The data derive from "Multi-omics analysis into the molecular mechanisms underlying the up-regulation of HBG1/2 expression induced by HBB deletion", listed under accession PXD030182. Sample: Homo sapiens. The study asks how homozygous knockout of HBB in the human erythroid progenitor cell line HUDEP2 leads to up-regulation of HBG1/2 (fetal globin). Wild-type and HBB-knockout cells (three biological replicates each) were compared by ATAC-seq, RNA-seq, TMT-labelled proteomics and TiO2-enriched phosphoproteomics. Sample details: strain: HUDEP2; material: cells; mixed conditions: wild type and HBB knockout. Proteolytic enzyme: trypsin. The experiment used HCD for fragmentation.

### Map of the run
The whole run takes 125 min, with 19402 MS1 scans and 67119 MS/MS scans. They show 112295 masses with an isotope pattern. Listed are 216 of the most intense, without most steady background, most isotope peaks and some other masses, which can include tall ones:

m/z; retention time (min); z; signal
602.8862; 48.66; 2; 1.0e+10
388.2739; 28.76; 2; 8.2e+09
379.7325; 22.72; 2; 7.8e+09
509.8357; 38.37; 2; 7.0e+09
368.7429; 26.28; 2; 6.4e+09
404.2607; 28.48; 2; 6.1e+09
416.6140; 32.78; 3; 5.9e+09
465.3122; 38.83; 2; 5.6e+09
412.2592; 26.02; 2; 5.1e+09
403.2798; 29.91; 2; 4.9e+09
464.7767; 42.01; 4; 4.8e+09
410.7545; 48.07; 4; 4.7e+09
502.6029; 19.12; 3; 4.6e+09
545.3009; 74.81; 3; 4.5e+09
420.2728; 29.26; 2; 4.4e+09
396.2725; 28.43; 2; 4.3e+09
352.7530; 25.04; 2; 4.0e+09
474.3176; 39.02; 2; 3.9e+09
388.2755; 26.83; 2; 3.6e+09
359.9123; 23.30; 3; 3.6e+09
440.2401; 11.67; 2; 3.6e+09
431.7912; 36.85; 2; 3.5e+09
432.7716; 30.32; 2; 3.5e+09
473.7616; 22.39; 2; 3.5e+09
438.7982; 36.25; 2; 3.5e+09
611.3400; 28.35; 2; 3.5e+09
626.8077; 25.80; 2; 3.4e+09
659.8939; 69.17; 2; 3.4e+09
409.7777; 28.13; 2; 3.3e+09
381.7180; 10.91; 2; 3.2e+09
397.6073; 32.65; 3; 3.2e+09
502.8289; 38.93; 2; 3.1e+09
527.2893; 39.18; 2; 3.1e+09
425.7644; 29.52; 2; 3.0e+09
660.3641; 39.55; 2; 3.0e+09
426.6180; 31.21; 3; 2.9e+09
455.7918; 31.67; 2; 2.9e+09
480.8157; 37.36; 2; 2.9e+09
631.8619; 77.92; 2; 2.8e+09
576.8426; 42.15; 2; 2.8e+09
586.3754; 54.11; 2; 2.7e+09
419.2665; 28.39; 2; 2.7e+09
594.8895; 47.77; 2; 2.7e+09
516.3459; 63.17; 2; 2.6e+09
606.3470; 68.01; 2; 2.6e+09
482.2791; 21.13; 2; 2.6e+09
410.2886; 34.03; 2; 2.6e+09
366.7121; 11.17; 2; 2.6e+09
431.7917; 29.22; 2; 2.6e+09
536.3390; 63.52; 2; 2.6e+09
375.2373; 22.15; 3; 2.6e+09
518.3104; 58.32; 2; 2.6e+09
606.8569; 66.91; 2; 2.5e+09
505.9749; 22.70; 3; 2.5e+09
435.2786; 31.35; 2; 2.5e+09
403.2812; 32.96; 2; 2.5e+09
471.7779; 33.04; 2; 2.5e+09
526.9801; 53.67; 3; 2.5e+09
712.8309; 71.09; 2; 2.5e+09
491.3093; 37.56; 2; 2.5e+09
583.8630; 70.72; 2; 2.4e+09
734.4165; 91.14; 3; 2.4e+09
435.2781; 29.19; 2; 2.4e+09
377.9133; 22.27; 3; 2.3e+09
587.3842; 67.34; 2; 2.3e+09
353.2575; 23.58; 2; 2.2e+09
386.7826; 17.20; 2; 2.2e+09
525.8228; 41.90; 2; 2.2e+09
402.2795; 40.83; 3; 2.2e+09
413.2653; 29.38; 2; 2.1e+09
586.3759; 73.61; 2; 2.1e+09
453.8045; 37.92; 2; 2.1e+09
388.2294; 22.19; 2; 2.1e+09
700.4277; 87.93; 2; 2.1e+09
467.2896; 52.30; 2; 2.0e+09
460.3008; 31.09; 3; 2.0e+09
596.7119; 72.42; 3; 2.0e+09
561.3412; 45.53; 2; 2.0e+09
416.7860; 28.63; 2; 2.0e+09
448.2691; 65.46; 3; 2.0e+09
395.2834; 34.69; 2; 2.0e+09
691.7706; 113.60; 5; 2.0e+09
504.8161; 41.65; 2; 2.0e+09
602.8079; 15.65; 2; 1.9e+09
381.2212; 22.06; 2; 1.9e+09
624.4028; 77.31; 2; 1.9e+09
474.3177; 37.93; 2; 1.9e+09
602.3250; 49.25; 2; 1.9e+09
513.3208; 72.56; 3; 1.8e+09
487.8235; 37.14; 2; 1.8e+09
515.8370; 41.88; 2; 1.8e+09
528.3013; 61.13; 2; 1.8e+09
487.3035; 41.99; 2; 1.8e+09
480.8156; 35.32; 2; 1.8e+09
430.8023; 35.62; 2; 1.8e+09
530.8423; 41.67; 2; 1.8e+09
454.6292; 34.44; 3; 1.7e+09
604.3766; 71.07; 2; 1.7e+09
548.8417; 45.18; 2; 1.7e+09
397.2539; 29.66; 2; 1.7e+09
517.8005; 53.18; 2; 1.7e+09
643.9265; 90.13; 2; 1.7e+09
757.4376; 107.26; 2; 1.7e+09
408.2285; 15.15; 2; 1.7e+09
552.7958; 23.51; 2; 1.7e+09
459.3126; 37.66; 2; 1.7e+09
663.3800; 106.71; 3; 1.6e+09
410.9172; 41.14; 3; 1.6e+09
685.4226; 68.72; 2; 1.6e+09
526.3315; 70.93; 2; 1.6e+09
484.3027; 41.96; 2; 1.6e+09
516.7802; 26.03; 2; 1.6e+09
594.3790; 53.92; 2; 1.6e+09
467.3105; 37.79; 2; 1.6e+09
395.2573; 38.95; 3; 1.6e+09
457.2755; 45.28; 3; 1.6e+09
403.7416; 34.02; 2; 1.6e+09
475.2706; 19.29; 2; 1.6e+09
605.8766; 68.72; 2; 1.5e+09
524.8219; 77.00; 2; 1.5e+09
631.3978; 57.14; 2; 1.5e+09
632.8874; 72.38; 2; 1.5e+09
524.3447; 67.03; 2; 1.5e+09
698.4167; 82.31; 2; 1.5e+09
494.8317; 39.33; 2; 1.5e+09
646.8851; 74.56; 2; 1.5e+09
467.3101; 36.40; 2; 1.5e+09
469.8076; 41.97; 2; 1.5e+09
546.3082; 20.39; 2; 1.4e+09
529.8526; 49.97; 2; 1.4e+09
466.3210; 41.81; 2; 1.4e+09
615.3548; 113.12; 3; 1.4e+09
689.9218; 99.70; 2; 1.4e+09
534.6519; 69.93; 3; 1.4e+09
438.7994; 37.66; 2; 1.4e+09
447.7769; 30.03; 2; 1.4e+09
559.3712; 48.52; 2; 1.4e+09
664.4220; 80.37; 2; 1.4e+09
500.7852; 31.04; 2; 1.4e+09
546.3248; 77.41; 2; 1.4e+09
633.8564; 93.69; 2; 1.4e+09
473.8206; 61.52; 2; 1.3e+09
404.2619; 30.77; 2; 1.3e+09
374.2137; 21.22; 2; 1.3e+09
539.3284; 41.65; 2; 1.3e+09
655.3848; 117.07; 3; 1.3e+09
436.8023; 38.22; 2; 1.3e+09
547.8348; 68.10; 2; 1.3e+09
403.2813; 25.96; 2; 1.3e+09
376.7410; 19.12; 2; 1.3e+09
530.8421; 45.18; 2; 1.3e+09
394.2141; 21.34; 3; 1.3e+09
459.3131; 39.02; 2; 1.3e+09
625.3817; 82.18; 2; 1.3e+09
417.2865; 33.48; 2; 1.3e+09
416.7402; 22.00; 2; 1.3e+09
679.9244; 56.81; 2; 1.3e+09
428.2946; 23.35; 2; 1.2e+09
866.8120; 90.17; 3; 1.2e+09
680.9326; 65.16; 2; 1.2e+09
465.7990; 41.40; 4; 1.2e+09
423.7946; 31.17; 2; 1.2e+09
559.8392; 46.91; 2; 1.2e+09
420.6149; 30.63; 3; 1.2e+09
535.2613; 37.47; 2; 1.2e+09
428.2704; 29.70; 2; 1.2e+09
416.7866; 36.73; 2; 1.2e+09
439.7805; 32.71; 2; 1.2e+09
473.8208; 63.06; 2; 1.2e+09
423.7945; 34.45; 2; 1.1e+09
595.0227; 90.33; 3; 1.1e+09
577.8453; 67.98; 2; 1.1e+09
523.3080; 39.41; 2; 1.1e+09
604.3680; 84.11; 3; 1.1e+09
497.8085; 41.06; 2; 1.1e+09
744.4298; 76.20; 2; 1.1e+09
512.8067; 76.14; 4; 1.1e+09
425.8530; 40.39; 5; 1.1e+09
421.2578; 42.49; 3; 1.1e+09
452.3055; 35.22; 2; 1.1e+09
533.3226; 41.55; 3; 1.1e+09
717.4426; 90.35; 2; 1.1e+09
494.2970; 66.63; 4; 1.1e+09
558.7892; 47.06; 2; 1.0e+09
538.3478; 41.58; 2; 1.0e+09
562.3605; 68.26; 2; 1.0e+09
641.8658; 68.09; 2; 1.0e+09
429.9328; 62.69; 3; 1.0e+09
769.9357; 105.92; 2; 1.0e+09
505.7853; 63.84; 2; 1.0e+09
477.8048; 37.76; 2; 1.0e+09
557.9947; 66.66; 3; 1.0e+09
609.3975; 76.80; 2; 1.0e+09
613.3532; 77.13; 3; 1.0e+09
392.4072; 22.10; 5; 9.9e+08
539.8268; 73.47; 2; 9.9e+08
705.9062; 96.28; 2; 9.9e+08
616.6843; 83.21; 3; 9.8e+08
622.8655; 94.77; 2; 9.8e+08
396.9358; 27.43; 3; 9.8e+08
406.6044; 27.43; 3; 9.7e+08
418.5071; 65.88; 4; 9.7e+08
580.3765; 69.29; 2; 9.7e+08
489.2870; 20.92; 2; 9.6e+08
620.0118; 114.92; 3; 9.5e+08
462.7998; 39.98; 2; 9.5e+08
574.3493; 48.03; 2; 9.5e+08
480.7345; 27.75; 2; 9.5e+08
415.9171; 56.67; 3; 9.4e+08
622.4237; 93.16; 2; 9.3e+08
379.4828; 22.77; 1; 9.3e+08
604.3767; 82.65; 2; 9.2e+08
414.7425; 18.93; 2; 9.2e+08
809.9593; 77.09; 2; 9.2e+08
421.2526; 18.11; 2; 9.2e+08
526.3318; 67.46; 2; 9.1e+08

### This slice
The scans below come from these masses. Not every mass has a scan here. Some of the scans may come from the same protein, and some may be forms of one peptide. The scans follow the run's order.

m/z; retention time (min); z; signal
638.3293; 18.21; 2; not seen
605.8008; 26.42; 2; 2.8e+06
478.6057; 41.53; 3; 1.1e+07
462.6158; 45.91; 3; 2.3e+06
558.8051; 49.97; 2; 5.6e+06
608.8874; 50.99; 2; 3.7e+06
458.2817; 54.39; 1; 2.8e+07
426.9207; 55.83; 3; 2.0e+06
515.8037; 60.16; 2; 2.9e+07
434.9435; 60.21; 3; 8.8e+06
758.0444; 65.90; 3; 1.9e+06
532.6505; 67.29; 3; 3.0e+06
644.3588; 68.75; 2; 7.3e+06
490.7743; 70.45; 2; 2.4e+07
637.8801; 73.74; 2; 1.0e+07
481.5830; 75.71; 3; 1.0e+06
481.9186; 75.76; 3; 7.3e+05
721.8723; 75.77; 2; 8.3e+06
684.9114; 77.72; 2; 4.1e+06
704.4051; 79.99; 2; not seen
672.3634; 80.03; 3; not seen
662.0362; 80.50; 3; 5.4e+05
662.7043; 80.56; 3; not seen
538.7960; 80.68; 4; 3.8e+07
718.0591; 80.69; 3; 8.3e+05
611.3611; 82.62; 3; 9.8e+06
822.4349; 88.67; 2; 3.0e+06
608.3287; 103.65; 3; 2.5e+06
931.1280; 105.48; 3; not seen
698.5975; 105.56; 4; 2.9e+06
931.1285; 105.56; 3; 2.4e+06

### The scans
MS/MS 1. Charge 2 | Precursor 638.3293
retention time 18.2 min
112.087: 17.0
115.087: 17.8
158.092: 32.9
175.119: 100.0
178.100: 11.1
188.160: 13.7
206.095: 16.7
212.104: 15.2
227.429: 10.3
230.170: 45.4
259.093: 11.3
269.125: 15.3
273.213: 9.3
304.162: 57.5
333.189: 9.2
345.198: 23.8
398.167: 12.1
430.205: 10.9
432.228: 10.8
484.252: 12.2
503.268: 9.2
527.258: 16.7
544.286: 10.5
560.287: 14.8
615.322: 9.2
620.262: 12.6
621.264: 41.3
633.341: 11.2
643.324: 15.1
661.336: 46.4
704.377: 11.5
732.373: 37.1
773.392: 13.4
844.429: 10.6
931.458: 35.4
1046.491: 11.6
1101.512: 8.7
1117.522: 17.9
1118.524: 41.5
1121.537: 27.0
Best candidate: [TMT6plex]-DSAGTAPNGTR, probability 0.99
Protein: DnaJ homolog subfamily C member 14 (DNAJC14, Q6Y2X3)
Marked peaks:
  175.12 y1
  333.19 y3
  544.29 y5
  615.32 y6
  773.39 y8
  844.43 y9
  931.46 y10
  345.20 b1
  432.23 b2
  503.27 b3
  560.29 b4
  661.34 b5
  732.37 b6
  158.09 y1-NH3
  430.21 y4-NH3
  527.26 y5-NH3
  643.32 b5-H2O
  633.34 a5
  704.38 a6
  212.10 int PN
  269.13 int PNG
  112.09 immonium R-NH3
  230.17 intact tag

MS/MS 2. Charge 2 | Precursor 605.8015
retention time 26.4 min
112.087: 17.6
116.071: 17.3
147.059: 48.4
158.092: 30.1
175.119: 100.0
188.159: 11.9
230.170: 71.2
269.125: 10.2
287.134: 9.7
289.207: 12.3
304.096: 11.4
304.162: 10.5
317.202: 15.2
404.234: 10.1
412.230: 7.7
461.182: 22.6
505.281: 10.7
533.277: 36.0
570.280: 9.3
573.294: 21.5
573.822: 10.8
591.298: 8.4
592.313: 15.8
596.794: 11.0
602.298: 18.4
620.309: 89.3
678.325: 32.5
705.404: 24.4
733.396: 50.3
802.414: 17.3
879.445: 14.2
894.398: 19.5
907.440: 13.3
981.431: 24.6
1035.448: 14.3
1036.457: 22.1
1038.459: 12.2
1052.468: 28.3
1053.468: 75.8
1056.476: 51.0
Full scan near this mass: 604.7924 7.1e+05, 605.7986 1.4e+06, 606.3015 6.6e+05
Best candidate: [+229.1629]-SSESLC[+71.0371]ER, probability 0.90
Protein: Acetyl-coenzyme A synthetase, cytoplasmic (ACSS2, Q9NR19)
Marked peaks:
  175.12 y1
  304.16 y2
  591.30 y4
  678.33 y5
  894.40 y7
  317.20 b1
  404.23 b2
  533.28 b3
  620.31 b4
  733.40 b5
  907.44 b6
  158.09 y1-NH3
  287.13 y2-NH3
  461.18 y3-NH3
  602.30 b4-H2O
  289.21 a1
  505.28 a3
  592.31 a4
  879.45 a6
  596.79 prec-H2O(2+)
  304.10 int C[+71.0371]E
  112.09 immonium R-NH3
  230.17 intact tag

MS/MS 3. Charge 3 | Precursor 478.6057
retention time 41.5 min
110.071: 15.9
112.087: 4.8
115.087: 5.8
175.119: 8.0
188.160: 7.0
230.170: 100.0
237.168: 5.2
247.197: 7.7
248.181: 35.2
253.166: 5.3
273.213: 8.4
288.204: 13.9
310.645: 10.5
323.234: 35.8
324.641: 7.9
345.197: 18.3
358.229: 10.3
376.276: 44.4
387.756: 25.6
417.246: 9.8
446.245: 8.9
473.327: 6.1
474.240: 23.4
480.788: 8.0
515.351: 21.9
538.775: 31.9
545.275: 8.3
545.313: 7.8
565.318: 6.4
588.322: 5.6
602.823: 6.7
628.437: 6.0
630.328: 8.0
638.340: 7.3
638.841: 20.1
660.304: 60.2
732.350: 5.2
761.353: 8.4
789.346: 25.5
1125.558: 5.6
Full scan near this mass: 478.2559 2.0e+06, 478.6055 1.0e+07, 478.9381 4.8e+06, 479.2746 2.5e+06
Best candidate: [TMT6plex]-DEADELRK[TMT6plex], probability 0.99
Protein: Apolipoprotein L2 (APOL2, Q9BQE5)
Marked peaks:
  376.28 y1
  323.23 y3(2+)
  387.76 y4(2+)
  480.79 y6(2+)
  545.31 y7(2+)
  345.20 b1
  474.24 b2
  545.28 b3
  660.30 b4
  789.35 b5
  515.35 y2-NH3
  628.44 y3-NH3
  446.25 a2
  761.35 a5
  112.09 immonium R-NH3
  230.17 intact tag

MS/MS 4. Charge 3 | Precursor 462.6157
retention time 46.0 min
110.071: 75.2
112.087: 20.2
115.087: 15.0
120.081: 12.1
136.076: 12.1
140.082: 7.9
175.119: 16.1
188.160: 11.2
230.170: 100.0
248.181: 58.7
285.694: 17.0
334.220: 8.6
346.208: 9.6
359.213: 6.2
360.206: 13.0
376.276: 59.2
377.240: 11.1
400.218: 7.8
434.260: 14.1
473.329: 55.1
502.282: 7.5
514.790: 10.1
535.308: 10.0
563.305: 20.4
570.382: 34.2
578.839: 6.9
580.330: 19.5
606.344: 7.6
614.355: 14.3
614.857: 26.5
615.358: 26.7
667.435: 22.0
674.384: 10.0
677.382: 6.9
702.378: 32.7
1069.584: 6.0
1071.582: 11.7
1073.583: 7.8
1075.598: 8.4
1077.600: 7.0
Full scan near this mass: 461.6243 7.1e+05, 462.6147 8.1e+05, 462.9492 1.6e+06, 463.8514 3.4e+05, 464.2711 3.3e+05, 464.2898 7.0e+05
Best candidate: [TMT6plex]-FGERPPPK[TMT6plex], probability 0.99
Protein: Recombining binding protein suppressor of hairless (RBPJ, Q06330)
Marked peaks:
  376.28 y1
  473.33 y2
  570.38 y3
  285.69 y3(2+)
  667.44 y4
  334.22 y4(2+)
  377.24 b1
  434.26 b2
  563.31 b3
  360.21 b4(2+)
  702.38 b4-NH3
  400.22 b5-NH3(2+)
  535.31 a3
  112.09 immonium R-NH3
  120.08 immonium F
  230.17 intact tag

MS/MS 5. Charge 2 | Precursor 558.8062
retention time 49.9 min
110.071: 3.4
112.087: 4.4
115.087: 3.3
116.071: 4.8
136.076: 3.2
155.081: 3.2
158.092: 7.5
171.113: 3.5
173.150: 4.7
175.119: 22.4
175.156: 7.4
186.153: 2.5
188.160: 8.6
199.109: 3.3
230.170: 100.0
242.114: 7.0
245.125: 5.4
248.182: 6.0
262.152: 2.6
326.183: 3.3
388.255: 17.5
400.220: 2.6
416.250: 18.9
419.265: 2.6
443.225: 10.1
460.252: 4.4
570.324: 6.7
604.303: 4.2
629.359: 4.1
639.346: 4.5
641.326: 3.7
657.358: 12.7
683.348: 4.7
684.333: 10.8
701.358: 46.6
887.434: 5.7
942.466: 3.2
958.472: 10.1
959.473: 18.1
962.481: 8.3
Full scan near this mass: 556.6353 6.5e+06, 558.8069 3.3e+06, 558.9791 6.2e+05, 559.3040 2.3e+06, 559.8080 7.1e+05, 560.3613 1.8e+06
Best candidate: [TMT6plex]-WPGSPTSR, probability 0.99
Protein: Forkhead box protein O3 (FOXO3, O43524)
Marked peaks:
  175.12 y1
  262.15 y2
  460.25 y4
  604.30 y6
  701.36 y7
  416.25 b1
  570.32 b3
  657.36 b4
  158.09 y1-NH3
  245.13 y2-NH3
  443.23 y4-NH3
  683.35 y7-H2O
  684.33 y7-NH3
  639.35 b4-H2O
  388.26 a1
  629.36 a4
  155.08 int PG
  171.11 int PT-CO
  199.11 int PT
  242.11 int PGS
  112.09 immonium R-NH3
  230.17 intact tag

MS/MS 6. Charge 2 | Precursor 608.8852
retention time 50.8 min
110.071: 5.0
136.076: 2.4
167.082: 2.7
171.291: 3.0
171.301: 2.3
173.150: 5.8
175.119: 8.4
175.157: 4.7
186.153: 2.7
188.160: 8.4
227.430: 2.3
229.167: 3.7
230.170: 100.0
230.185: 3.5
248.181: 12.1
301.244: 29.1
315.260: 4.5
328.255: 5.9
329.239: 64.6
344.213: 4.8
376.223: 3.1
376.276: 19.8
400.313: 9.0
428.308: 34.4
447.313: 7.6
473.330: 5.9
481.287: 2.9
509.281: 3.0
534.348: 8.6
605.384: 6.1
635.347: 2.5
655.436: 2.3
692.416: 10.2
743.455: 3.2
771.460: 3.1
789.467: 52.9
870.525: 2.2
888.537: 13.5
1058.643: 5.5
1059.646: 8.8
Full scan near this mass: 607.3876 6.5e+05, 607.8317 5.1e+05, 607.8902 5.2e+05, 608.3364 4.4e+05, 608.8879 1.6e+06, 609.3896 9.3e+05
Best candidate: [TMT6plex]-VVPSASAK[TMT6plex], probability 0.99
Protein: 2,4-dienoyl-CoA reductase [(3E)-enoyl-CoA-producing], mitochondrial (DECR1, Q16698)
Marked peaks:
  376.28 y1
  447.31 y2
  534.35 y3
  605.38 y4
  692.42 y5
  789.47 y6
  888.54 y7
  329.24 b1
  428.31 b2
  771.46 y6-H2O
  870.53 y7-H2O
  301.24 a1
  400.31 a2
  230.17 intact tag

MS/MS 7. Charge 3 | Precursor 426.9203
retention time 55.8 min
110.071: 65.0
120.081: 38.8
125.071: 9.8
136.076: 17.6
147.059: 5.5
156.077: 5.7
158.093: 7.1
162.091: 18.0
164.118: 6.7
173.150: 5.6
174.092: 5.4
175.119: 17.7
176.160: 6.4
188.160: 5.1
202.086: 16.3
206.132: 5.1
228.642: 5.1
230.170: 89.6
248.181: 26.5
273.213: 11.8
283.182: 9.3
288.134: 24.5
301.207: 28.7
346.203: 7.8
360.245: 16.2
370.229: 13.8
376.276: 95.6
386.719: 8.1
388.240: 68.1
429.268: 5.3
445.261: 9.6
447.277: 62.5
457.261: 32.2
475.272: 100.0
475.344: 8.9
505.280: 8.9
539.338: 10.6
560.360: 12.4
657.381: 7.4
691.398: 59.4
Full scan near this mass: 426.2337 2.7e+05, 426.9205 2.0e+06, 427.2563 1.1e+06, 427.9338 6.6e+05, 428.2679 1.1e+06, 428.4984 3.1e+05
Best candidate: no confident match

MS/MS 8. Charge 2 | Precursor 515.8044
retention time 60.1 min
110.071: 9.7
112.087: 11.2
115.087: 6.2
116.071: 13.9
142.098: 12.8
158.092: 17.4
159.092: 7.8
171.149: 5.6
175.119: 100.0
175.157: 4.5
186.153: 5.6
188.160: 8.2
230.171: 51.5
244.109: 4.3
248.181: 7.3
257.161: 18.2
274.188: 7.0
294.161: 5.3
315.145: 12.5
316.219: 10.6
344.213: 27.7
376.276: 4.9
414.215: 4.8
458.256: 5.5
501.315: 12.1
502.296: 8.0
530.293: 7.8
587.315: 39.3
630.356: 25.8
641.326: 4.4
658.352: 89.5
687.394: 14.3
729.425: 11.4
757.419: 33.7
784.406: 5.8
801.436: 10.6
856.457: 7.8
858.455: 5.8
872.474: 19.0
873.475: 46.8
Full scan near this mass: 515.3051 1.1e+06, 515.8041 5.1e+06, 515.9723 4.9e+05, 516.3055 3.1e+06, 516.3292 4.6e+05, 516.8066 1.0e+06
Best candidate: [TMT6plex]-NWGAVVR, probability 0.99
Protein: Zinc finger C3HC-type protein 1 (ZC3HC1, Q86WB0)
Marked peaks:
  175.12 y1
  274.19 y2
  501.32 y5
  687.39 y6
  344.21 b1
  530.29 b2
  587.32 b3
  658.35 b4
  757.42 b5
  158.09 y1-NH3
  257.16 y2-NH3
  641.33 b4-NH3
  316.22 a1
  502.30 a2
  630.36 a4
  729.43 a5
  244.11 int WG
  315.15 int WGA
  414.22 int WGAV
  112.09 immonium R-NH3
  159.09 immonium W
  230.17 intact tag

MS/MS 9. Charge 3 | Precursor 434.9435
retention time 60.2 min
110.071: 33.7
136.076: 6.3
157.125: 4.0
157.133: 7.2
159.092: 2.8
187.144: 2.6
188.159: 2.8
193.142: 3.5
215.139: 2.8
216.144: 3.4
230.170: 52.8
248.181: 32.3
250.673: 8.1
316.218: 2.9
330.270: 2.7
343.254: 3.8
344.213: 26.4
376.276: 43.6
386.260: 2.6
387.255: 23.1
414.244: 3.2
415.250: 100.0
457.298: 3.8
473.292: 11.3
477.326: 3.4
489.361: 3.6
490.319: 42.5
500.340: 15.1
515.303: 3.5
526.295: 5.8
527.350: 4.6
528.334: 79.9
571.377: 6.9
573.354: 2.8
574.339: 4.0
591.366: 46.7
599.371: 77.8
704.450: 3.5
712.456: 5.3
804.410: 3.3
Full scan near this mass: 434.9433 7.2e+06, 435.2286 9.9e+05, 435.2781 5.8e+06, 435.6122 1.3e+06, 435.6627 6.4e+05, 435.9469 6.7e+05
Best candidate: [TMT6plex]-NAIAITNK[TMT6plex], probability 0.99
Protein: Isoform 2 of Stromal membrane-associated protein 1 (SMAP1, Q8IYB5-2) (or a close relative)
Marked peaks:
  376.28 y1
  490.32 y2
  591.37 y3
  704.45 y4
  344.21 b1
  415.25 b2
  528.33 b3
  599.37 b4
  712.46 b5
  473.29 y2-NH3
  573.35 y3-H2O
  574.34 y3-NH3
  316.22 a1
  387.26 a2
  500.34 a3
  571.38 a4
  187.14 int IT-CO
  215.14 int IT
  230.17 intact tag

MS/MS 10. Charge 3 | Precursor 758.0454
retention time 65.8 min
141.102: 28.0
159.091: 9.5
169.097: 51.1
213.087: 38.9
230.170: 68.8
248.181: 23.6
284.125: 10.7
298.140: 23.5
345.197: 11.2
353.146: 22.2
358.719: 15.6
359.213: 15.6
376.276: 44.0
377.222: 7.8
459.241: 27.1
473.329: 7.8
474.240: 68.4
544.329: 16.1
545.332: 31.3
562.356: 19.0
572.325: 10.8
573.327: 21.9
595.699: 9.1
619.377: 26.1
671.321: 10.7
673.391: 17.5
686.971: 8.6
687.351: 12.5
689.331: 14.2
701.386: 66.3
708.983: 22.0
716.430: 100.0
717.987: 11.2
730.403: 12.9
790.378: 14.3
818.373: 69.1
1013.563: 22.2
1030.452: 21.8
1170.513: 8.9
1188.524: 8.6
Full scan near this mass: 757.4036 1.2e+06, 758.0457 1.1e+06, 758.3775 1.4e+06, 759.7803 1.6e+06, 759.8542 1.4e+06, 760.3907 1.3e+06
Best candidate: [TMT6plex]-EN[Deamidated]GGTEPDASAPAEPGWK[TMT6plex], probability 0.99
Protein: Zinc finger C3HC-type protein 1 (ZC3HC1, Q86WB0)
Marked peaks:
  376.28 y1
  562.36 y2
  619.38 y3
  716.43 y4
  358.72 y4(2+)
  1013.56 y7
  359.21 b1
  474.24 b2
  689.33 b5
  818.37 b6
  1030.45 b8
  1188.52 b10
  545.33 y2-NH3
  671.32 b5-H2O
  1170.51 b10-H2O
  790.38 a6
  141.10 int AP-CO
  169.10 int AP
  213.09 int PD
  284.13 int PDA
  298.14 int PAE
  159.09 immonium W
  230.17 intact tag

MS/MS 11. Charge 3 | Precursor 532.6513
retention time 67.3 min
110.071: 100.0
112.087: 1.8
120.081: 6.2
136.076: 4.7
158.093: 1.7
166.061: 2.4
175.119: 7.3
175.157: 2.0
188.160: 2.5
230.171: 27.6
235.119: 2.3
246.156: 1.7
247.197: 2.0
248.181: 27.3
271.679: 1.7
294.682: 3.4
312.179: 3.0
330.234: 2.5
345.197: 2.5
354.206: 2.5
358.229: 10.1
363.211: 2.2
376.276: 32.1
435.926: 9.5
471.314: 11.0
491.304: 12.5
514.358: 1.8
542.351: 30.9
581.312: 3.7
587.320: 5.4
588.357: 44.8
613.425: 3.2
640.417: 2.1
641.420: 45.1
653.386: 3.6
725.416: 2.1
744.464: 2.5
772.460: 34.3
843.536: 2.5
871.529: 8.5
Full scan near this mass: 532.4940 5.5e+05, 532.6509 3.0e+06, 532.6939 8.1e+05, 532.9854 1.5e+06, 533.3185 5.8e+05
Best candidate: [TMT6plex]-QLAVMVHPDK[TMT6plex], probability 0.99
Protein: DnaJ homolog subfamily C member 14 (DNAJC14, Q6Y2X3)
Marked peaks:
  376.28 y1
  491.30 y2
  246.16 y2(2+)
  588.36 y3
  294.68 y3(2+)
  725.42 y4
  363.21 y4(2+)
  358.23 b1
  471.31 b2
  542.35 b3
  641.42 b4
  772.46 b5
  871.53 b6
  354.21 y4-H2O(2+)
  330.23 a1
  514.36 a3
  613.43 a4
  744.46 a5
  843.54 a6
  235.12 int HP
  110.07 immonium H
  230.17 intact tag

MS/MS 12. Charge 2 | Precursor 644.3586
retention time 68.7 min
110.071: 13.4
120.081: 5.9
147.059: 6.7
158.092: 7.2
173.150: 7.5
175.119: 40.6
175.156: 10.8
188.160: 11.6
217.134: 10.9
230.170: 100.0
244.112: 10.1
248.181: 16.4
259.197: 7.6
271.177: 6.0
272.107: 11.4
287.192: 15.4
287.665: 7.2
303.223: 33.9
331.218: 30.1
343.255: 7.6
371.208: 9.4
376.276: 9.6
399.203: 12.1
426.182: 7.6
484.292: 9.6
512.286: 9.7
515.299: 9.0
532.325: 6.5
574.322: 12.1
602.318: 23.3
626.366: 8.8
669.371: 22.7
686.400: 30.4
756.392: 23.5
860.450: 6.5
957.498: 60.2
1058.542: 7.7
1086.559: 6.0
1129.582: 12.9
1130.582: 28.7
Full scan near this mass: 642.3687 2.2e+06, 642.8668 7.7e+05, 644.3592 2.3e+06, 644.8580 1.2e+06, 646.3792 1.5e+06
Best candidate: [+229.1629]-TPC[+71.0371]PGPFLR, probability 0.90
Protein: Acetyl-coenzyme A synthetase, cytoplasmic (ACSS2, Q9NR19)
Marked peaks:
  175.12 y1
  532.33 y4
  686.40 y6
  860.45 y7
  957.50 y8
  331.22 b1
  602.32 b3
  756.39 b5
  158.09 y1-NH3
  271.18 y2-NH3
  515.30 y4-NH3
  669.37 y6-NH3
  303.22 a1
  574.32 a3
  244.11 int PC[+71.0371]-CO
  272.11 int PC[+71.0371]
  399.20 int PGPF
  426.18 int PC[+71.0371]PG
  512.29 int PGPFL
  120.08 immonium F
  230.17 intact tag

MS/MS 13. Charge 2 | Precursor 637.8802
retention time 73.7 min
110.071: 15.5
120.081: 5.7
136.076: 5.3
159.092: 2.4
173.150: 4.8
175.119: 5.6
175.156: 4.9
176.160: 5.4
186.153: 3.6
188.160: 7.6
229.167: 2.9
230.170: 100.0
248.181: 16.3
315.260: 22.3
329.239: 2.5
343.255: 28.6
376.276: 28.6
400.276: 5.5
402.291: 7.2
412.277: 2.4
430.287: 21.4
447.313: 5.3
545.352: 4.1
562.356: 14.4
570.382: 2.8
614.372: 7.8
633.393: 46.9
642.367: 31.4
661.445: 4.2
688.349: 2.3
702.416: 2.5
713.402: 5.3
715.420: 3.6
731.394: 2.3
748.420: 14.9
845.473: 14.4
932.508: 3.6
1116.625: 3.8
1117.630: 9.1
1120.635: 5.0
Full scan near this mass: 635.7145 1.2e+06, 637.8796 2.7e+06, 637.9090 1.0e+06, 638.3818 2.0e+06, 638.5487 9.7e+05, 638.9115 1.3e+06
Best candidate: [TMT6plex]-LSPN[Deamidated]AWK[TMT6plex], probability 0.99
Protein: 2,4-dienoyl-CoA reductase [(3E)-enoyl-CoA-producing], mitochondrial (DECR1, Q16698)
Marked peaks:
  376.28 y1
  562.36 y2
  633.39 y3
  748.42 y4
  845.47 y5
  932.51 y6
  343.26 b1
  430.29 b2
  642.37 b4
  713.40 b5
  731.39 y4-NH3
  412.28 b2-H2O
  315.26 a1
  402.29 a2
  614.37 a4
  159.09 immonium W
  230.17 intact tag

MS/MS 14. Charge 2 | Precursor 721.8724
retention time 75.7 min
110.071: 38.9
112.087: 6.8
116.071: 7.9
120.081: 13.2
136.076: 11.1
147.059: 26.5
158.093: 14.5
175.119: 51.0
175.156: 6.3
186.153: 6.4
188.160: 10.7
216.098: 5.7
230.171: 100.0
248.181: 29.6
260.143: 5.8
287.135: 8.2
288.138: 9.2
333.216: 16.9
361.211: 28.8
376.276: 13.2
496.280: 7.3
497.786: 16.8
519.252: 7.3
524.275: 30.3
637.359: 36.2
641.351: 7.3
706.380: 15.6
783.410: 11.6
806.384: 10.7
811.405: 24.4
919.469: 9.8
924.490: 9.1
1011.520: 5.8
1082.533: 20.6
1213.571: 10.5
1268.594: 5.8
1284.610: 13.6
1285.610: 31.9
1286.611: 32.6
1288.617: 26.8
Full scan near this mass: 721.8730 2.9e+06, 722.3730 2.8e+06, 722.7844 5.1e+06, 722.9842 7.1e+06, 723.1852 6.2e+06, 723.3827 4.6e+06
Best candidate: [+229.1629]-MYLC[+71.0371]LSQER, probability 0.90
Protein: Recombining binding protein suppressor of hairless (RBPJ, Q06330)
Marked peaks:
  175.12 y1
  519.25 y4
  806.38 y6
  919.47 y7
  1082.53 y8
  361.21 b1
  524.28 b2
  637.36 b3
  811.41 b4
  924.49 b5
  1011.52 b6
  158.09 y1-NH3
  287.14 y2-NH3
  333.22 a1
  496.28 a2
  783.41 a4
  112.09 immonium R-NH3
  136.08 immonium Y
  230.17 intact tag

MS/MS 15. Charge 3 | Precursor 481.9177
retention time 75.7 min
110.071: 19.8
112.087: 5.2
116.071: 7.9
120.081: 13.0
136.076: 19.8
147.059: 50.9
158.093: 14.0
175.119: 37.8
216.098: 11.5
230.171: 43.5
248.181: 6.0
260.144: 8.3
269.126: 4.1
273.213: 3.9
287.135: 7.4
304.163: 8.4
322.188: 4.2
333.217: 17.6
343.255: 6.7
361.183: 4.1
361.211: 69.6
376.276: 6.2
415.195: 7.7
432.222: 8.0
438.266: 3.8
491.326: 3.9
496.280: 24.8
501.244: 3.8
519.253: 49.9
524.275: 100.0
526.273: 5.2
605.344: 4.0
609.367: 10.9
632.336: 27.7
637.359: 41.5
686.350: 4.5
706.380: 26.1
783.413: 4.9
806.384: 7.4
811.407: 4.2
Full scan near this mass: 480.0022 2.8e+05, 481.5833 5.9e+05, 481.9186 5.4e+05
Best candidate: [+229.1629]-MYLC[+71.0371]LSQER isolated at M+1, probability 0.90
Protein: Recombining binding protein suppressor of hairless (RBPJ, Q06330)
Marked peaks:
  175.12 y1
  304.16 y2
  432.22 y3
  519.25 y4
  632.34 y5
  806.38 y6
  361.21 b1
  524.28 b2
  637.36 b3
  811.41 b4
  158.09 y1-NH3
  287.14 y2-NH3
  415.20 y3-NH3
  501.24 y4-H2O
  333.22 a1
  496.28 a2
  609.37 a3
  783.41 a4
  216.10 int SQ
  112.09 immonium R-NH3
  136.08 immonium Y
  230.17 intact tag

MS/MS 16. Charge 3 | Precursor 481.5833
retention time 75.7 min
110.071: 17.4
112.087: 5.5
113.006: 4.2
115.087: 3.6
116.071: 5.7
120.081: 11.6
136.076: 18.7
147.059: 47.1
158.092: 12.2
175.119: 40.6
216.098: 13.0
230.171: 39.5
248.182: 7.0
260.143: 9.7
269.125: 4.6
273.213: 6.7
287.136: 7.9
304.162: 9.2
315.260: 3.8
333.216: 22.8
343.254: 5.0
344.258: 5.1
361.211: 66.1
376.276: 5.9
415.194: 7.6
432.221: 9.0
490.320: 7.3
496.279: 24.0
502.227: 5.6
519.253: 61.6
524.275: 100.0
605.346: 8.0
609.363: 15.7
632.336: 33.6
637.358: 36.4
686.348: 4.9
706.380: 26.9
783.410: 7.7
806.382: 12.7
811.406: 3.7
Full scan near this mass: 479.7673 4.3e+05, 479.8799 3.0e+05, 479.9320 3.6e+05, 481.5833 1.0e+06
The same neutral mass as scan 14, in a different charge state and at about the same time. The peaks in common include that scan's b1, b2, b3, b4, y1, y4 and y6.
Best candidate: [+229.1629]-MYLC[+71.0371]LSQER, probability 0.90
Protein: Recombining binding protein suppressor of hairless (RBPJ, Q06330)
Marked peaks:
  175.12 y1
  304.16 y2
  432.22 y3
  519.25 y4
  632.34 y5
  806.38 y6
  361.21 b1
  524.28 b2
  637.36 b3
  811.41 b4
  158.09 y1-NH3
  287.14 y2-NH3
  415.19 y3-NH3
  502.23 y4-NH3
  333.22 a1
  496.28 a2
  609.36 a3
  783.41 a4
  216.10 int SQ
  112.09 immonium R-NH3
  136.08 immonium Y
  230.17 intact tag

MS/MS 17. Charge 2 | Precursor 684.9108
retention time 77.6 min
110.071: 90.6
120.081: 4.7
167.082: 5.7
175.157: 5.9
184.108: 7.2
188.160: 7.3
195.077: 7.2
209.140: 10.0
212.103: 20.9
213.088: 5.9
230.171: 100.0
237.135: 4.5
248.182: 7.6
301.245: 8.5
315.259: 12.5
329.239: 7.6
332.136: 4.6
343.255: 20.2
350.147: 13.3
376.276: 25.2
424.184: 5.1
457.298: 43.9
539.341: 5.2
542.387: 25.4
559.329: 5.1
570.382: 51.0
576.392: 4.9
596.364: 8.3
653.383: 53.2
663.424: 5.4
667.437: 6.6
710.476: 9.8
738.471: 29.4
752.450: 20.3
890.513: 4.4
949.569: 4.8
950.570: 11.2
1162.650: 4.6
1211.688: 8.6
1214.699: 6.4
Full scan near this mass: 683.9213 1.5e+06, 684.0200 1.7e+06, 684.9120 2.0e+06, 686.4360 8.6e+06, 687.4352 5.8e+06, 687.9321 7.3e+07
Best candidate: [TMT6plex]-VETFSSLK[TMT6plex], probability 0.90
Protein: Zinc finger C3HC-type protein 1 (ZC3HC1, Q86WB0)
Marked peaks:
  376.28 y1
  576.39 y3
  663.42 y4
  329.24 b1
  559.33 b3
  301.25 a1
  120.08 immonium F
  230.17 intact tag
Probably mixed in: [TMT6plex]-INLPAPNPDHVGGYK[TMT6plex] (3+), giving b2 457.30, y2 539.34, b3 570.38, y3 596.36, y4 653.38, b4 667.44, b5 738.47, y5 752.45, b7 949.57

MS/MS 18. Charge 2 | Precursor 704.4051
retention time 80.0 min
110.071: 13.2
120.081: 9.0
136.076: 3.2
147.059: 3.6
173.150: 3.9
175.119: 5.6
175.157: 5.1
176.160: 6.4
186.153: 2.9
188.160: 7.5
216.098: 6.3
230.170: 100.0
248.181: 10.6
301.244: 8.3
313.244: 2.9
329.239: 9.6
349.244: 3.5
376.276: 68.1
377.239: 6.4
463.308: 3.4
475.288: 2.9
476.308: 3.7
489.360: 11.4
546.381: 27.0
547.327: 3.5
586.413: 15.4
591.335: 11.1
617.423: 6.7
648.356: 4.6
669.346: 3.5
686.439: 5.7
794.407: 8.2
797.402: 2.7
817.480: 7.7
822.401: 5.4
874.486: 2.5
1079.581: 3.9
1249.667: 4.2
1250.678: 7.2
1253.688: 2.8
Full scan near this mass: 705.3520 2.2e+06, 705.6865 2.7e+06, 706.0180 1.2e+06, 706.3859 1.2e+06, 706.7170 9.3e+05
Best candidate: [+229.1629]-VFDGC[+71.0371]PLK[+229.1629], probability 0.90
Protein: Mitogen-activated protein kinase kinase kinase kinase 5 (MAP4K5, Q9Y4K4)
Marked peaks:
  376.28 y1
  489.36 y2
  586.41 y3
  817.48 y5
  1079.58 y7
  329.24 b1
  476.31 b2
  591.34 b3
  648.36 b4
  822.40 b5
  301.24 a1
  794.41 a5
  120.08 immonium F
  230.17 intact tag

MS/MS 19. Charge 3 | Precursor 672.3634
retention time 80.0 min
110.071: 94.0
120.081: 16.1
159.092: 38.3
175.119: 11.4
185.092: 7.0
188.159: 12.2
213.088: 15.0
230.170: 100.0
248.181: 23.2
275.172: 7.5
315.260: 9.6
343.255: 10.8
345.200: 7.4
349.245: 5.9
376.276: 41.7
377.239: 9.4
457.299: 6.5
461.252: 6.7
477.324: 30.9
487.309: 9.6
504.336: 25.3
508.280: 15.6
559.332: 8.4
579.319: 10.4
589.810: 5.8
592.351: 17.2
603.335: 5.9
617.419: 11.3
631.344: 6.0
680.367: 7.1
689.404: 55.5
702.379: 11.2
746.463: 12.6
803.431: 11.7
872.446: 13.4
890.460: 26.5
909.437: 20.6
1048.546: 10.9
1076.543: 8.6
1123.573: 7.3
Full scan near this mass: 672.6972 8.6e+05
Best candidate: [+229.1629]-INC[+71.0371]ATSWIHPDTK[+229.1629], probability 0.90
Protein: Mitogen-activated protein kinase kinase kinase kinase 5 (MAP4K5, Q9Y4K4)
Marked peaks:
  376.28 y1
  477.32 y2
  592.35 y3
  689.40 y4
  343.26 b1
  457.30 b2
  631.34 b3
  702.38 b4
  803.43 b5
  890.46 b6
  1076.54 b7
  872.45 b6-H2O
  315.26 a1
  1048.55 a7
  185.09 int PD-CO
  213.09 int PD
  110.07 immonium H
  159.09 immonium W
  230.17 intact tag

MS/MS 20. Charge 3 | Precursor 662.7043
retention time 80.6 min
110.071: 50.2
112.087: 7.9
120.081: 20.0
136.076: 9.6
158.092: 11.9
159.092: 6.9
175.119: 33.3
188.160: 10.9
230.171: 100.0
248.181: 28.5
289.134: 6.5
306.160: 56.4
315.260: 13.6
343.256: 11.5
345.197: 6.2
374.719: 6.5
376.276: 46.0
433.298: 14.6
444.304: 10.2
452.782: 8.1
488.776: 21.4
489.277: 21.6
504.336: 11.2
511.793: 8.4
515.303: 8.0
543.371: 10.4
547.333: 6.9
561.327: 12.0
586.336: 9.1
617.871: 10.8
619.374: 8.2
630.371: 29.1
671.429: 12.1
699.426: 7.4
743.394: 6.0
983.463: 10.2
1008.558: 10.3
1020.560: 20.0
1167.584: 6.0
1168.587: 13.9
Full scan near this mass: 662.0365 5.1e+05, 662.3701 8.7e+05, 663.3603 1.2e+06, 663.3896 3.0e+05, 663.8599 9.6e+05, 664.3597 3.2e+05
Best candidate: [TMT6plex]-GAFSRLDPTGTFEK[TMT6plex] isolated at M+2, probability 0.60
Protein: 2,4-dienoyl-CoA reductase [(3E)-enoyl-CoA-producing], mitochondrial (DECR1, Q16698), if the peptide is right
Marked peaks:
  376.28 y1
  1008.56 y7
  374.72 b5(2+)
  488.78 b7(2+)
  112.09 immonium R-NH3
  120.08 immonium F
  230.17 intact tag
  489.28 b7(2+) M+1

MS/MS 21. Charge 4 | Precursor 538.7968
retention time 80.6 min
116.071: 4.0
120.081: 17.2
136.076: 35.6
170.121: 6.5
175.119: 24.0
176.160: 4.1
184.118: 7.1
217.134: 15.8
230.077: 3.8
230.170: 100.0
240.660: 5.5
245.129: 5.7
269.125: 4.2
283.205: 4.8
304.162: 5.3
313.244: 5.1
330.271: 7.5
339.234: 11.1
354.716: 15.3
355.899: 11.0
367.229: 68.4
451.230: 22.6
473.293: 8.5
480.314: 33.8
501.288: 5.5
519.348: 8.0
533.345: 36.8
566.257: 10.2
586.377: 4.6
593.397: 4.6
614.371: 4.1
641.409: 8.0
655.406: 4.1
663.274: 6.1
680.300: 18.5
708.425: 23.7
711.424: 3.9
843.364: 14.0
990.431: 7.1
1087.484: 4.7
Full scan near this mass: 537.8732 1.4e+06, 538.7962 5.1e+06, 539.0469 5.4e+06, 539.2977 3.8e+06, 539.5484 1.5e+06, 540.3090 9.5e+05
Best candidate: [TMT6plex]-HLLDK[TMT6plex]PFYNDFER, probability 0.99
Protein: Polyunsaturated fatty acid 5-lipoxygenase (ALOX5, P09917)
Marked peaks:
  175.12 y1
  304.16 y2
  451.23 y3
  566.26 y4
  680.30 y5
  843.36 y6
  990.43 y7
  1087.48 y8
  367.23 b1
  184.12 b1(2+)
  480.31 b2
  240.66 b2(2+)
  593.40 b3
  708.43 b4
  354.72 b4(2+)
  533.35 b5(2+)
  355.90 b5(3+)
  655.41 b7(2+)
  663.27 y5-NH3
  339.23 a1
  217.13 int PF-CO
  230.08 int ND
  245.13 int PF
  473.29 int DK[TMT6plex]
  586.38 int LDK[TMT6plex]
  120.08 immonium F
  136.08 immonium Y
  230.17 intact tag

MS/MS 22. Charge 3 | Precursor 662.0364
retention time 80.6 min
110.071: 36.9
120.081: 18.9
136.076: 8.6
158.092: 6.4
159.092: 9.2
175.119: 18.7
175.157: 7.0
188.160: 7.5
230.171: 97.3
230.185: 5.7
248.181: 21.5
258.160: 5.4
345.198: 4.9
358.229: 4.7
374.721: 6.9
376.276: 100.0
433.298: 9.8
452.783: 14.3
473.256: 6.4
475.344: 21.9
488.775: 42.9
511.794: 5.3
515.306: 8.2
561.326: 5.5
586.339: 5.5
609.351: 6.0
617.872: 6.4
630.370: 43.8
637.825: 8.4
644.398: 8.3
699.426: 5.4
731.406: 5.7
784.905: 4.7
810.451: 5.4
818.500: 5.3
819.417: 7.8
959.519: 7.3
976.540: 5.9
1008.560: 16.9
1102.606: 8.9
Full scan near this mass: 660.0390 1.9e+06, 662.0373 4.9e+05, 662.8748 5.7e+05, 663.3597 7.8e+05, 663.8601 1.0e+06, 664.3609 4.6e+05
Best candidate: [TMT6plex]-GAFSRLDPTGTFEK[TMT6plex], probability 0.90
Protein: 2,4-dienoyl-CoA reductase [(3E)-enoyl-CoA-producing], mitochondrial (DECR1, Q16698)
Marked peaks:
  376.28 y1
  810.45 y5
  1008.56 y7
  358.23 b2
  374.72 b5(2+)
  976.54 b7
  488.78 b7(2+)
  731.41 b5-NH3
  959.52 b7-NH3
  120.08 immonium F
  230.17 intact tag

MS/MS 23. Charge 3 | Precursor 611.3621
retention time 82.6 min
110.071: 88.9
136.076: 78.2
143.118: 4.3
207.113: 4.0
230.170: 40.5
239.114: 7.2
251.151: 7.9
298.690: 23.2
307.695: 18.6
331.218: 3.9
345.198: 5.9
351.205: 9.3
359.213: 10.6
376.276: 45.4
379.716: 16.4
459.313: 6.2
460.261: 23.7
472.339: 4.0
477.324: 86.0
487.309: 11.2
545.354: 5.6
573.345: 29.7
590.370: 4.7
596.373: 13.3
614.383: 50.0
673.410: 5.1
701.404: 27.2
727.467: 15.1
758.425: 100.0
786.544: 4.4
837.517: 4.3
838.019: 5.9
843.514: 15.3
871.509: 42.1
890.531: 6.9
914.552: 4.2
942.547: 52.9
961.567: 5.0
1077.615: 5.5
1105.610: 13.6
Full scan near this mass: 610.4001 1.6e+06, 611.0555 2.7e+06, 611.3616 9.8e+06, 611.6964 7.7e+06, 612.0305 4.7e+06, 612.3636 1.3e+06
Best candidate: [TMT6plex]-ETLQGLAYLHTK[TMT6plex], probability 0.99
Protein: Mitogen-activated protein kinase kinase kinase kinase 5 (MAP4K5, Q9Y4K4)
Marked peaks:
  376.28 y1
  477.32 y2
  614.38 y3
  307.70 y3(2+)
  727.47 y4
  890.53 y5
  961.57 y6
  359.21 b1
  460.26 b2
  573.35 b3
  701.40 b4
  758.43 b5
  871.51 b6
  942.55 b7
  1105.61 b8
  459.31 y2-H2O
  596.37 y3-H2O
  298.69 y3-H2O(2+)
  331.22 a1
  545.35 a3
  673.41 a4
  843.51 a6
  914.55 a7
  1077.62 a8
  239.11 int HT
  251.15 int LH
  110.07 immonium H
  136.08 immonium Y
  230.17 intact tag

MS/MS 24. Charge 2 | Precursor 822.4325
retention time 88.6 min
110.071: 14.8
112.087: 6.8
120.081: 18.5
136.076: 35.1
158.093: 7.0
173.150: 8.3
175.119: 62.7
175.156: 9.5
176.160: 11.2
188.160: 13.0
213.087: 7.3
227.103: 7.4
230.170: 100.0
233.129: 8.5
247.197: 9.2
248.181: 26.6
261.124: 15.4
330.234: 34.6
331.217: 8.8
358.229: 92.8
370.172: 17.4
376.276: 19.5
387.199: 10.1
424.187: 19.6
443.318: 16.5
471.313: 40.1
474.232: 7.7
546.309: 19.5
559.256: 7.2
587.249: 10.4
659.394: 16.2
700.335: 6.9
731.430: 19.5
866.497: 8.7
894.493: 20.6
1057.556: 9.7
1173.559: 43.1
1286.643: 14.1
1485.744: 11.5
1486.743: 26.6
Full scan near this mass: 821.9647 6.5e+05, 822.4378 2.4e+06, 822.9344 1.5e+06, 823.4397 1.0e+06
Best candidate: [TMT6plex]-QLPYYYLSPDR, probability 0.99
Protein: Polyunsaturated fatty acid 5-lipoxygenase (ALOX5, P09917)
Marked peaks:
  175.12 y1
  387.20 y3
  474.23 y4
  1173.56 y9
  1286.64 y10
  358.23 b1
  471.31 b2
  731.43 b4
  894.49 b5
  1057.56 b6
  158.09 y1-NH3
  370.17 y3-NH3
  330.23 a1
  443.32 a2
  866.50 a5
  213.09 int PD
  233.13 int PY-CO
  261.12 int PY
  424.19 int PYY
  587.25 int PYYY
  700.34 int PYYYL
  112.09 immonium R-NH3
  136.08 immonium Y
  230.17 intact tag

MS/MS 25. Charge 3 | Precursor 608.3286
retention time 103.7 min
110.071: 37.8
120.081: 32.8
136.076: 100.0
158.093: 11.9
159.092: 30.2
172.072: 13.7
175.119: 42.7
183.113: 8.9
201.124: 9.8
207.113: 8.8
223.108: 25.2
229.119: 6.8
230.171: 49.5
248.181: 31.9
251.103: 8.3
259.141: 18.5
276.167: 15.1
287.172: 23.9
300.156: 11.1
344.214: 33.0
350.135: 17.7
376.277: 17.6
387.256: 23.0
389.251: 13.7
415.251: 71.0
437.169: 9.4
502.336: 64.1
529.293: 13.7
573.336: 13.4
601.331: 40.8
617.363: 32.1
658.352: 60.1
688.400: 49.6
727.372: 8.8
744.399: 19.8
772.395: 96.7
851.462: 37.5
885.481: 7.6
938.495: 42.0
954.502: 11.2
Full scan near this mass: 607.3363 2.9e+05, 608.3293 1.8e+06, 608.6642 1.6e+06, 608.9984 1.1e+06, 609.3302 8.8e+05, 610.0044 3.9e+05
Best candidate: [TMT6plex]-NAWGNLSYADLITR, probability 0.99
Protein: Forkhead box protein O3 (FOXO3, O43524) (or a close relative)
Marked peaks:
  175.12 y1
  276.17 y2
  389.25 y3
  502.34 y4
  617.36 y5
  688.40 y6
  851.46 y7
  938.50 y8
  344.21 b1
  415.25 b2
  601.33 b3
  658.35 b4
  772.40 b5
  885.48 b6
  158.09 y1-NH3
  259.14 y2-NH3
  954.50 b7-H2O
  387.26 a2
  573.34 a3
  744.40 a5
  172.07 int GN
  183.11 int LS-H2O
  201.12 int LS
  223.11 int SY-CO
  229.12 int DL
  251.10 int SY
  300.16 int ADL
  350.14 int YAD
  437.17 int SYAD
  136.08 immonium Y
  159.09 immonium W
  230.17 intact tag

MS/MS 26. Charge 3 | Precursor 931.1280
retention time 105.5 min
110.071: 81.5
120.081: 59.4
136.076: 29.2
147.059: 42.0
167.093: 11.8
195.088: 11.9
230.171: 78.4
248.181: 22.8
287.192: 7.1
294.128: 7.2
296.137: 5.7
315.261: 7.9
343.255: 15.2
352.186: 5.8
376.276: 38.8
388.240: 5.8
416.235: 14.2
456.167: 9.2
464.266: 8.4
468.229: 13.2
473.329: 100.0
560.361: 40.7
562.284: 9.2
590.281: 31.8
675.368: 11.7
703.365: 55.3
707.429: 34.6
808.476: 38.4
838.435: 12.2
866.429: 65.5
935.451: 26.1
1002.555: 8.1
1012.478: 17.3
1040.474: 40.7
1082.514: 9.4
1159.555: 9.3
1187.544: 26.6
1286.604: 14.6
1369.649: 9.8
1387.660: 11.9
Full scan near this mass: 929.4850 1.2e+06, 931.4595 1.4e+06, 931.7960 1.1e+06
Best candidate: [+229.1629]-GEC[+71.0371]LYC[+71.0371]FVTLC[+71.0371]DGHTFSPK[+229.1629], probability 0.90
Protein: Acetyl-coenzyme A synthetase, cytoplasmic (ACSS2, Q9NR19)
Marked peaks:
  376.28 y1
  473.33 y2
  560.36 y3
  707.43 y4
  808.48 y5
  1002.56 y7
  287.19 b1
  416.24 b2
  590.28 b3
  703.37 b4
  866.43 b5
  1040.47 b6
  1187.54 b7
  1286.60 b8
  1387.66 b9
  464.27 y6-H2O(2+)
  1369.65 b9-H2O
  388.24 a2
  562.28 a3
  675.37 a4
  838.44 a5
  1012.48 a6
  1159.56 a7
  167.09 int GH-CO
  195.09 int GH
  296.14 int GHT
  110.07 immonium H
  120.08 immonium F
  136.08 immonium Y
  230.17 intact tag

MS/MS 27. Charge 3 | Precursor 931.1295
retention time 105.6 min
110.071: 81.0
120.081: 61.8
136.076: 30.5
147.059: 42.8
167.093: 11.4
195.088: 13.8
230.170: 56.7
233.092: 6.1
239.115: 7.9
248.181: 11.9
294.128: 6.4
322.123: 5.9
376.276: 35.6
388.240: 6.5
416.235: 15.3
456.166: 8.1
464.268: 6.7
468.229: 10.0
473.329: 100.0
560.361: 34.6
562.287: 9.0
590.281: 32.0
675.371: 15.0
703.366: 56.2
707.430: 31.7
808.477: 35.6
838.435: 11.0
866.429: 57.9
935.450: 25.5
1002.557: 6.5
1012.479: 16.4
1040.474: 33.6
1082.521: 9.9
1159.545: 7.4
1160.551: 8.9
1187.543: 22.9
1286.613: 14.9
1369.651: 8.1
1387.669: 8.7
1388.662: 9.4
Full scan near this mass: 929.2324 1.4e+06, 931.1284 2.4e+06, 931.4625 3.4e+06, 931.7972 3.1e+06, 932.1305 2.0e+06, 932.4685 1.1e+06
The same precursor as scan 26 and at about the same time. Shared peaks include that scan's b8, b9, y1, y2, y3, y4, y5 and y7.
Best candidate: [+229.1629]-GEC[+71.0371]LYC[+71.0371]FVTLC[+71.0371]DGHTFSPK[+229.1629], probability 0.90
Protein: Acetyl-coenzyme A synthetase, cytoplasmic (ACSS2, Q9NR19)
Marked peaks:
  376.28 y1
  473.33 y2
  560.36 y3
  707.43 y4
  808.48 y5
  1002.56 y7
  416.24 b2
  590.28 b3
  703.37 b4
  866.43 b5
  1040.47 b6
  1187.54 b7
  1286.61 b8
  1387.67 b9
  464.27 y6-H2O(2+)
  1369.65 b9-H2O
  388.24 a2
  562.29 a3
  675.37 a4
  838.44 a5
  1012.48 a6
  1159.55 a7
  167.09 int GH-CO
  195.09 int GH
  239.12 int HT
  294.13 int C[+71.0371]F-CO
  322.12 int C[+71.0371]F
  110.07 immonium H
  120.08 immonium F
  136.08 immonium Y
  230.17 intact tag
  1160.55 a7 M+1
  1388.66 b9 M+1

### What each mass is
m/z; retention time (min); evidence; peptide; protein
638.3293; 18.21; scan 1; [TMT6plex]-DSAGTAPNGTR; DNAJC14
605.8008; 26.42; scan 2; [+229.1629]-SSESLC[+71.0371]ER; ACSS2
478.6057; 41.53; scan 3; [TMT6plex]-DEADELRK[TMT6plex]; APOL2
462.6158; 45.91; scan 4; [TMT6plex]-FGERPPPK[TMT6plex]; RBPJ
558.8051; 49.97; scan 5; [TMT6plex]-WPGSPTSR; FOXO3
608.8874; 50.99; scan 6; [TMT6plex]-VVPSASAK[TMT6plex]; DECR1
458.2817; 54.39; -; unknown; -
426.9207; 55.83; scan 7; unknown; -
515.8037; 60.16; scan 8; [TMT6plex]-NWGAVVR; ZC3HC1
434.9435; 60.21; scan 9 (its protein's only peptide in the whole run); [TMT6plex]-NAIAITNK[TMT6plex]; SMAP1 (or a close relative) (rests on one peptide)
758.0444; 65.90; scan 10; [TMT6plex]-EN[Deamidated]GGTEPDASAPAEPGWK[TMT6plex]; ZC3HC1
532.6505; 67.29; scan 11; [TMT6plex]-QLAVMVHPDK[TMT6plex]; DNAJC14
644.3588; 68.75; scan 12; [+229.1629]-TPC[+71.0371]PGPFLR; ACSS2
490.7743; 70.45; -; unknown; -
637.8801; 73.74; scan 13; [TMT6plex]-LSPN[Deamidated]AWK[TMT6plex]; DECR1
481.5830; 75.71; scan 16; [+229.1629]-MYLC[+71.0371]LSQER; RBPJ
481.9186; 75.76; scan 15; [+229.1629]-MYLC[+71.0371]LSQER isolated at M+1; RBPJ
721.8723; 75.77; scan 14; [+229.1629]-MYLC[+71.0371]LSQER; RBPJ
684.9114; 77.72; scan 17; [TMT6plex]-VETFSSLK[TMT6plex]; ZC3HC1
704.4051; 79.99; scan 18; [+229.1629]-VFDGC[+71.0371]PLK[+229.1629]; MAP4K5
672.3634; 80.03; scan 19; [+229.1629]-INC[+71.0371]ATSWIHPDTK[+229.1629]; MAP4K5
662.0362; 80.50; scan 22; [TMT6plex]-GAFSRLDPTGTFEK[TMT6plex]; DECR1
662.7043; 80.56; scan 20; [TMT6plex]-GAFSRLDPTGTFEK[TMT6plex] isolated at M+2 (uncertain); DECR1, if the peptide is right
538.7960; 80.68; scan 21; [TMT6plex]-HLLDK[TMT6plex]PFYNDFER; ALOX5
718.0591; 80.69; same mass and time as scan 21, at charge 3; [TMT6plex]-HLLDK[TMT6plex]PFYNDFER; ALOX5
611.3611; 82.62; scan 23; [TMT6plex]-ETLQGLAYLHTK[TMT6plex]; MAP4K5
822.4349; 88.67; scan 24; [TMT6plex]-QLPYYYLSPDR; ALOX5
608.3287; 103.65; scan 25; [TMT6plex]-NAWGNLSYADLITR; FOXO3 (or a close relative)
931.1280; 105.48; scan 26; [+229.1629]-GEC[+71.0371]LYC[+71.0371]FVTLC[+71.0371]DGHTFSPK[+229.1629]; ACSS2
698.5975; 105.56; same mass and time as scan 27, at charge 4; [+229.1629]-GEC[+71.0371]LYC[+71.0371]FVTLC[+71.0371]DGHTFSPK[+229.1629]; ACSS2
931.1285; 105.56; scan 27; [+229.1629]-GEC[+71.0371]LYC[+71.0371]FVTLC[+71.0371]DGHTFSPK[+229.1629]; ACSS2

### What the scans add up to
- Scans 1 and 11: 2 peptides of DnaJ homolog subfamily C member 14 (DNAJC14, Q6Y2X3). These scans cover residues 41-51 and 465-474 of its 702 residues.
- Scans 2, 12, 26 and 27: 3 peptides of Acetyl-coenzyme A synthetase, cytoplasmic (ACSS2, Q9NR19). These scans cover residues 73-81, 195-202 and 608-626 of its 701 residues.
- Scans 4, 14, 15 and 16: 2 peptides of Recombining binding protein suppressor of hairless (RBPJ, Q06330). These scans cover residues 22-29 and 296-304 of its 500 residues.
- Scans 5 and 25: 2 peptides of Forkhead box protein O3 (FOXO3, O43524). These scans cover residues 155-168 and 291-298 of its 673 residues. 1 of the peptides could also come from a close relative.
- Scans 6, 13 and 22: 3 peptides of 2,4-dienoyl-CoA reductase [(3E)-enoyl-CoA-producing], mitochondrial (DECR1, Q16698). These scans cover residues 156-162, 207-214 and 247-260 of its 335 residues. Scan 20 may belong here too.
- Scans 8, 10 and 17: 3 peptides of Zinc finger C3HC-type protein 1 (ZC3HC1, Q86WB0). These scans cover residues 17-23, 82-89 and 442-459 of its 502 residues.
- Scans 18, 19 and 23: 3 peptides of Mitogen-activated protein kinase kinase kinase kinase 5 (MAP4K5, Q9Y4K4). These scans cover residues 123-134 and 501-521 of its 846 residues.
- Scans 21 and 24: 2 peptides of Polyunsaturated fatty acid 5-lipoxygenase (ALOX5, P09917). These scans cover residues 36-48 and 657-667 of its 674 residues.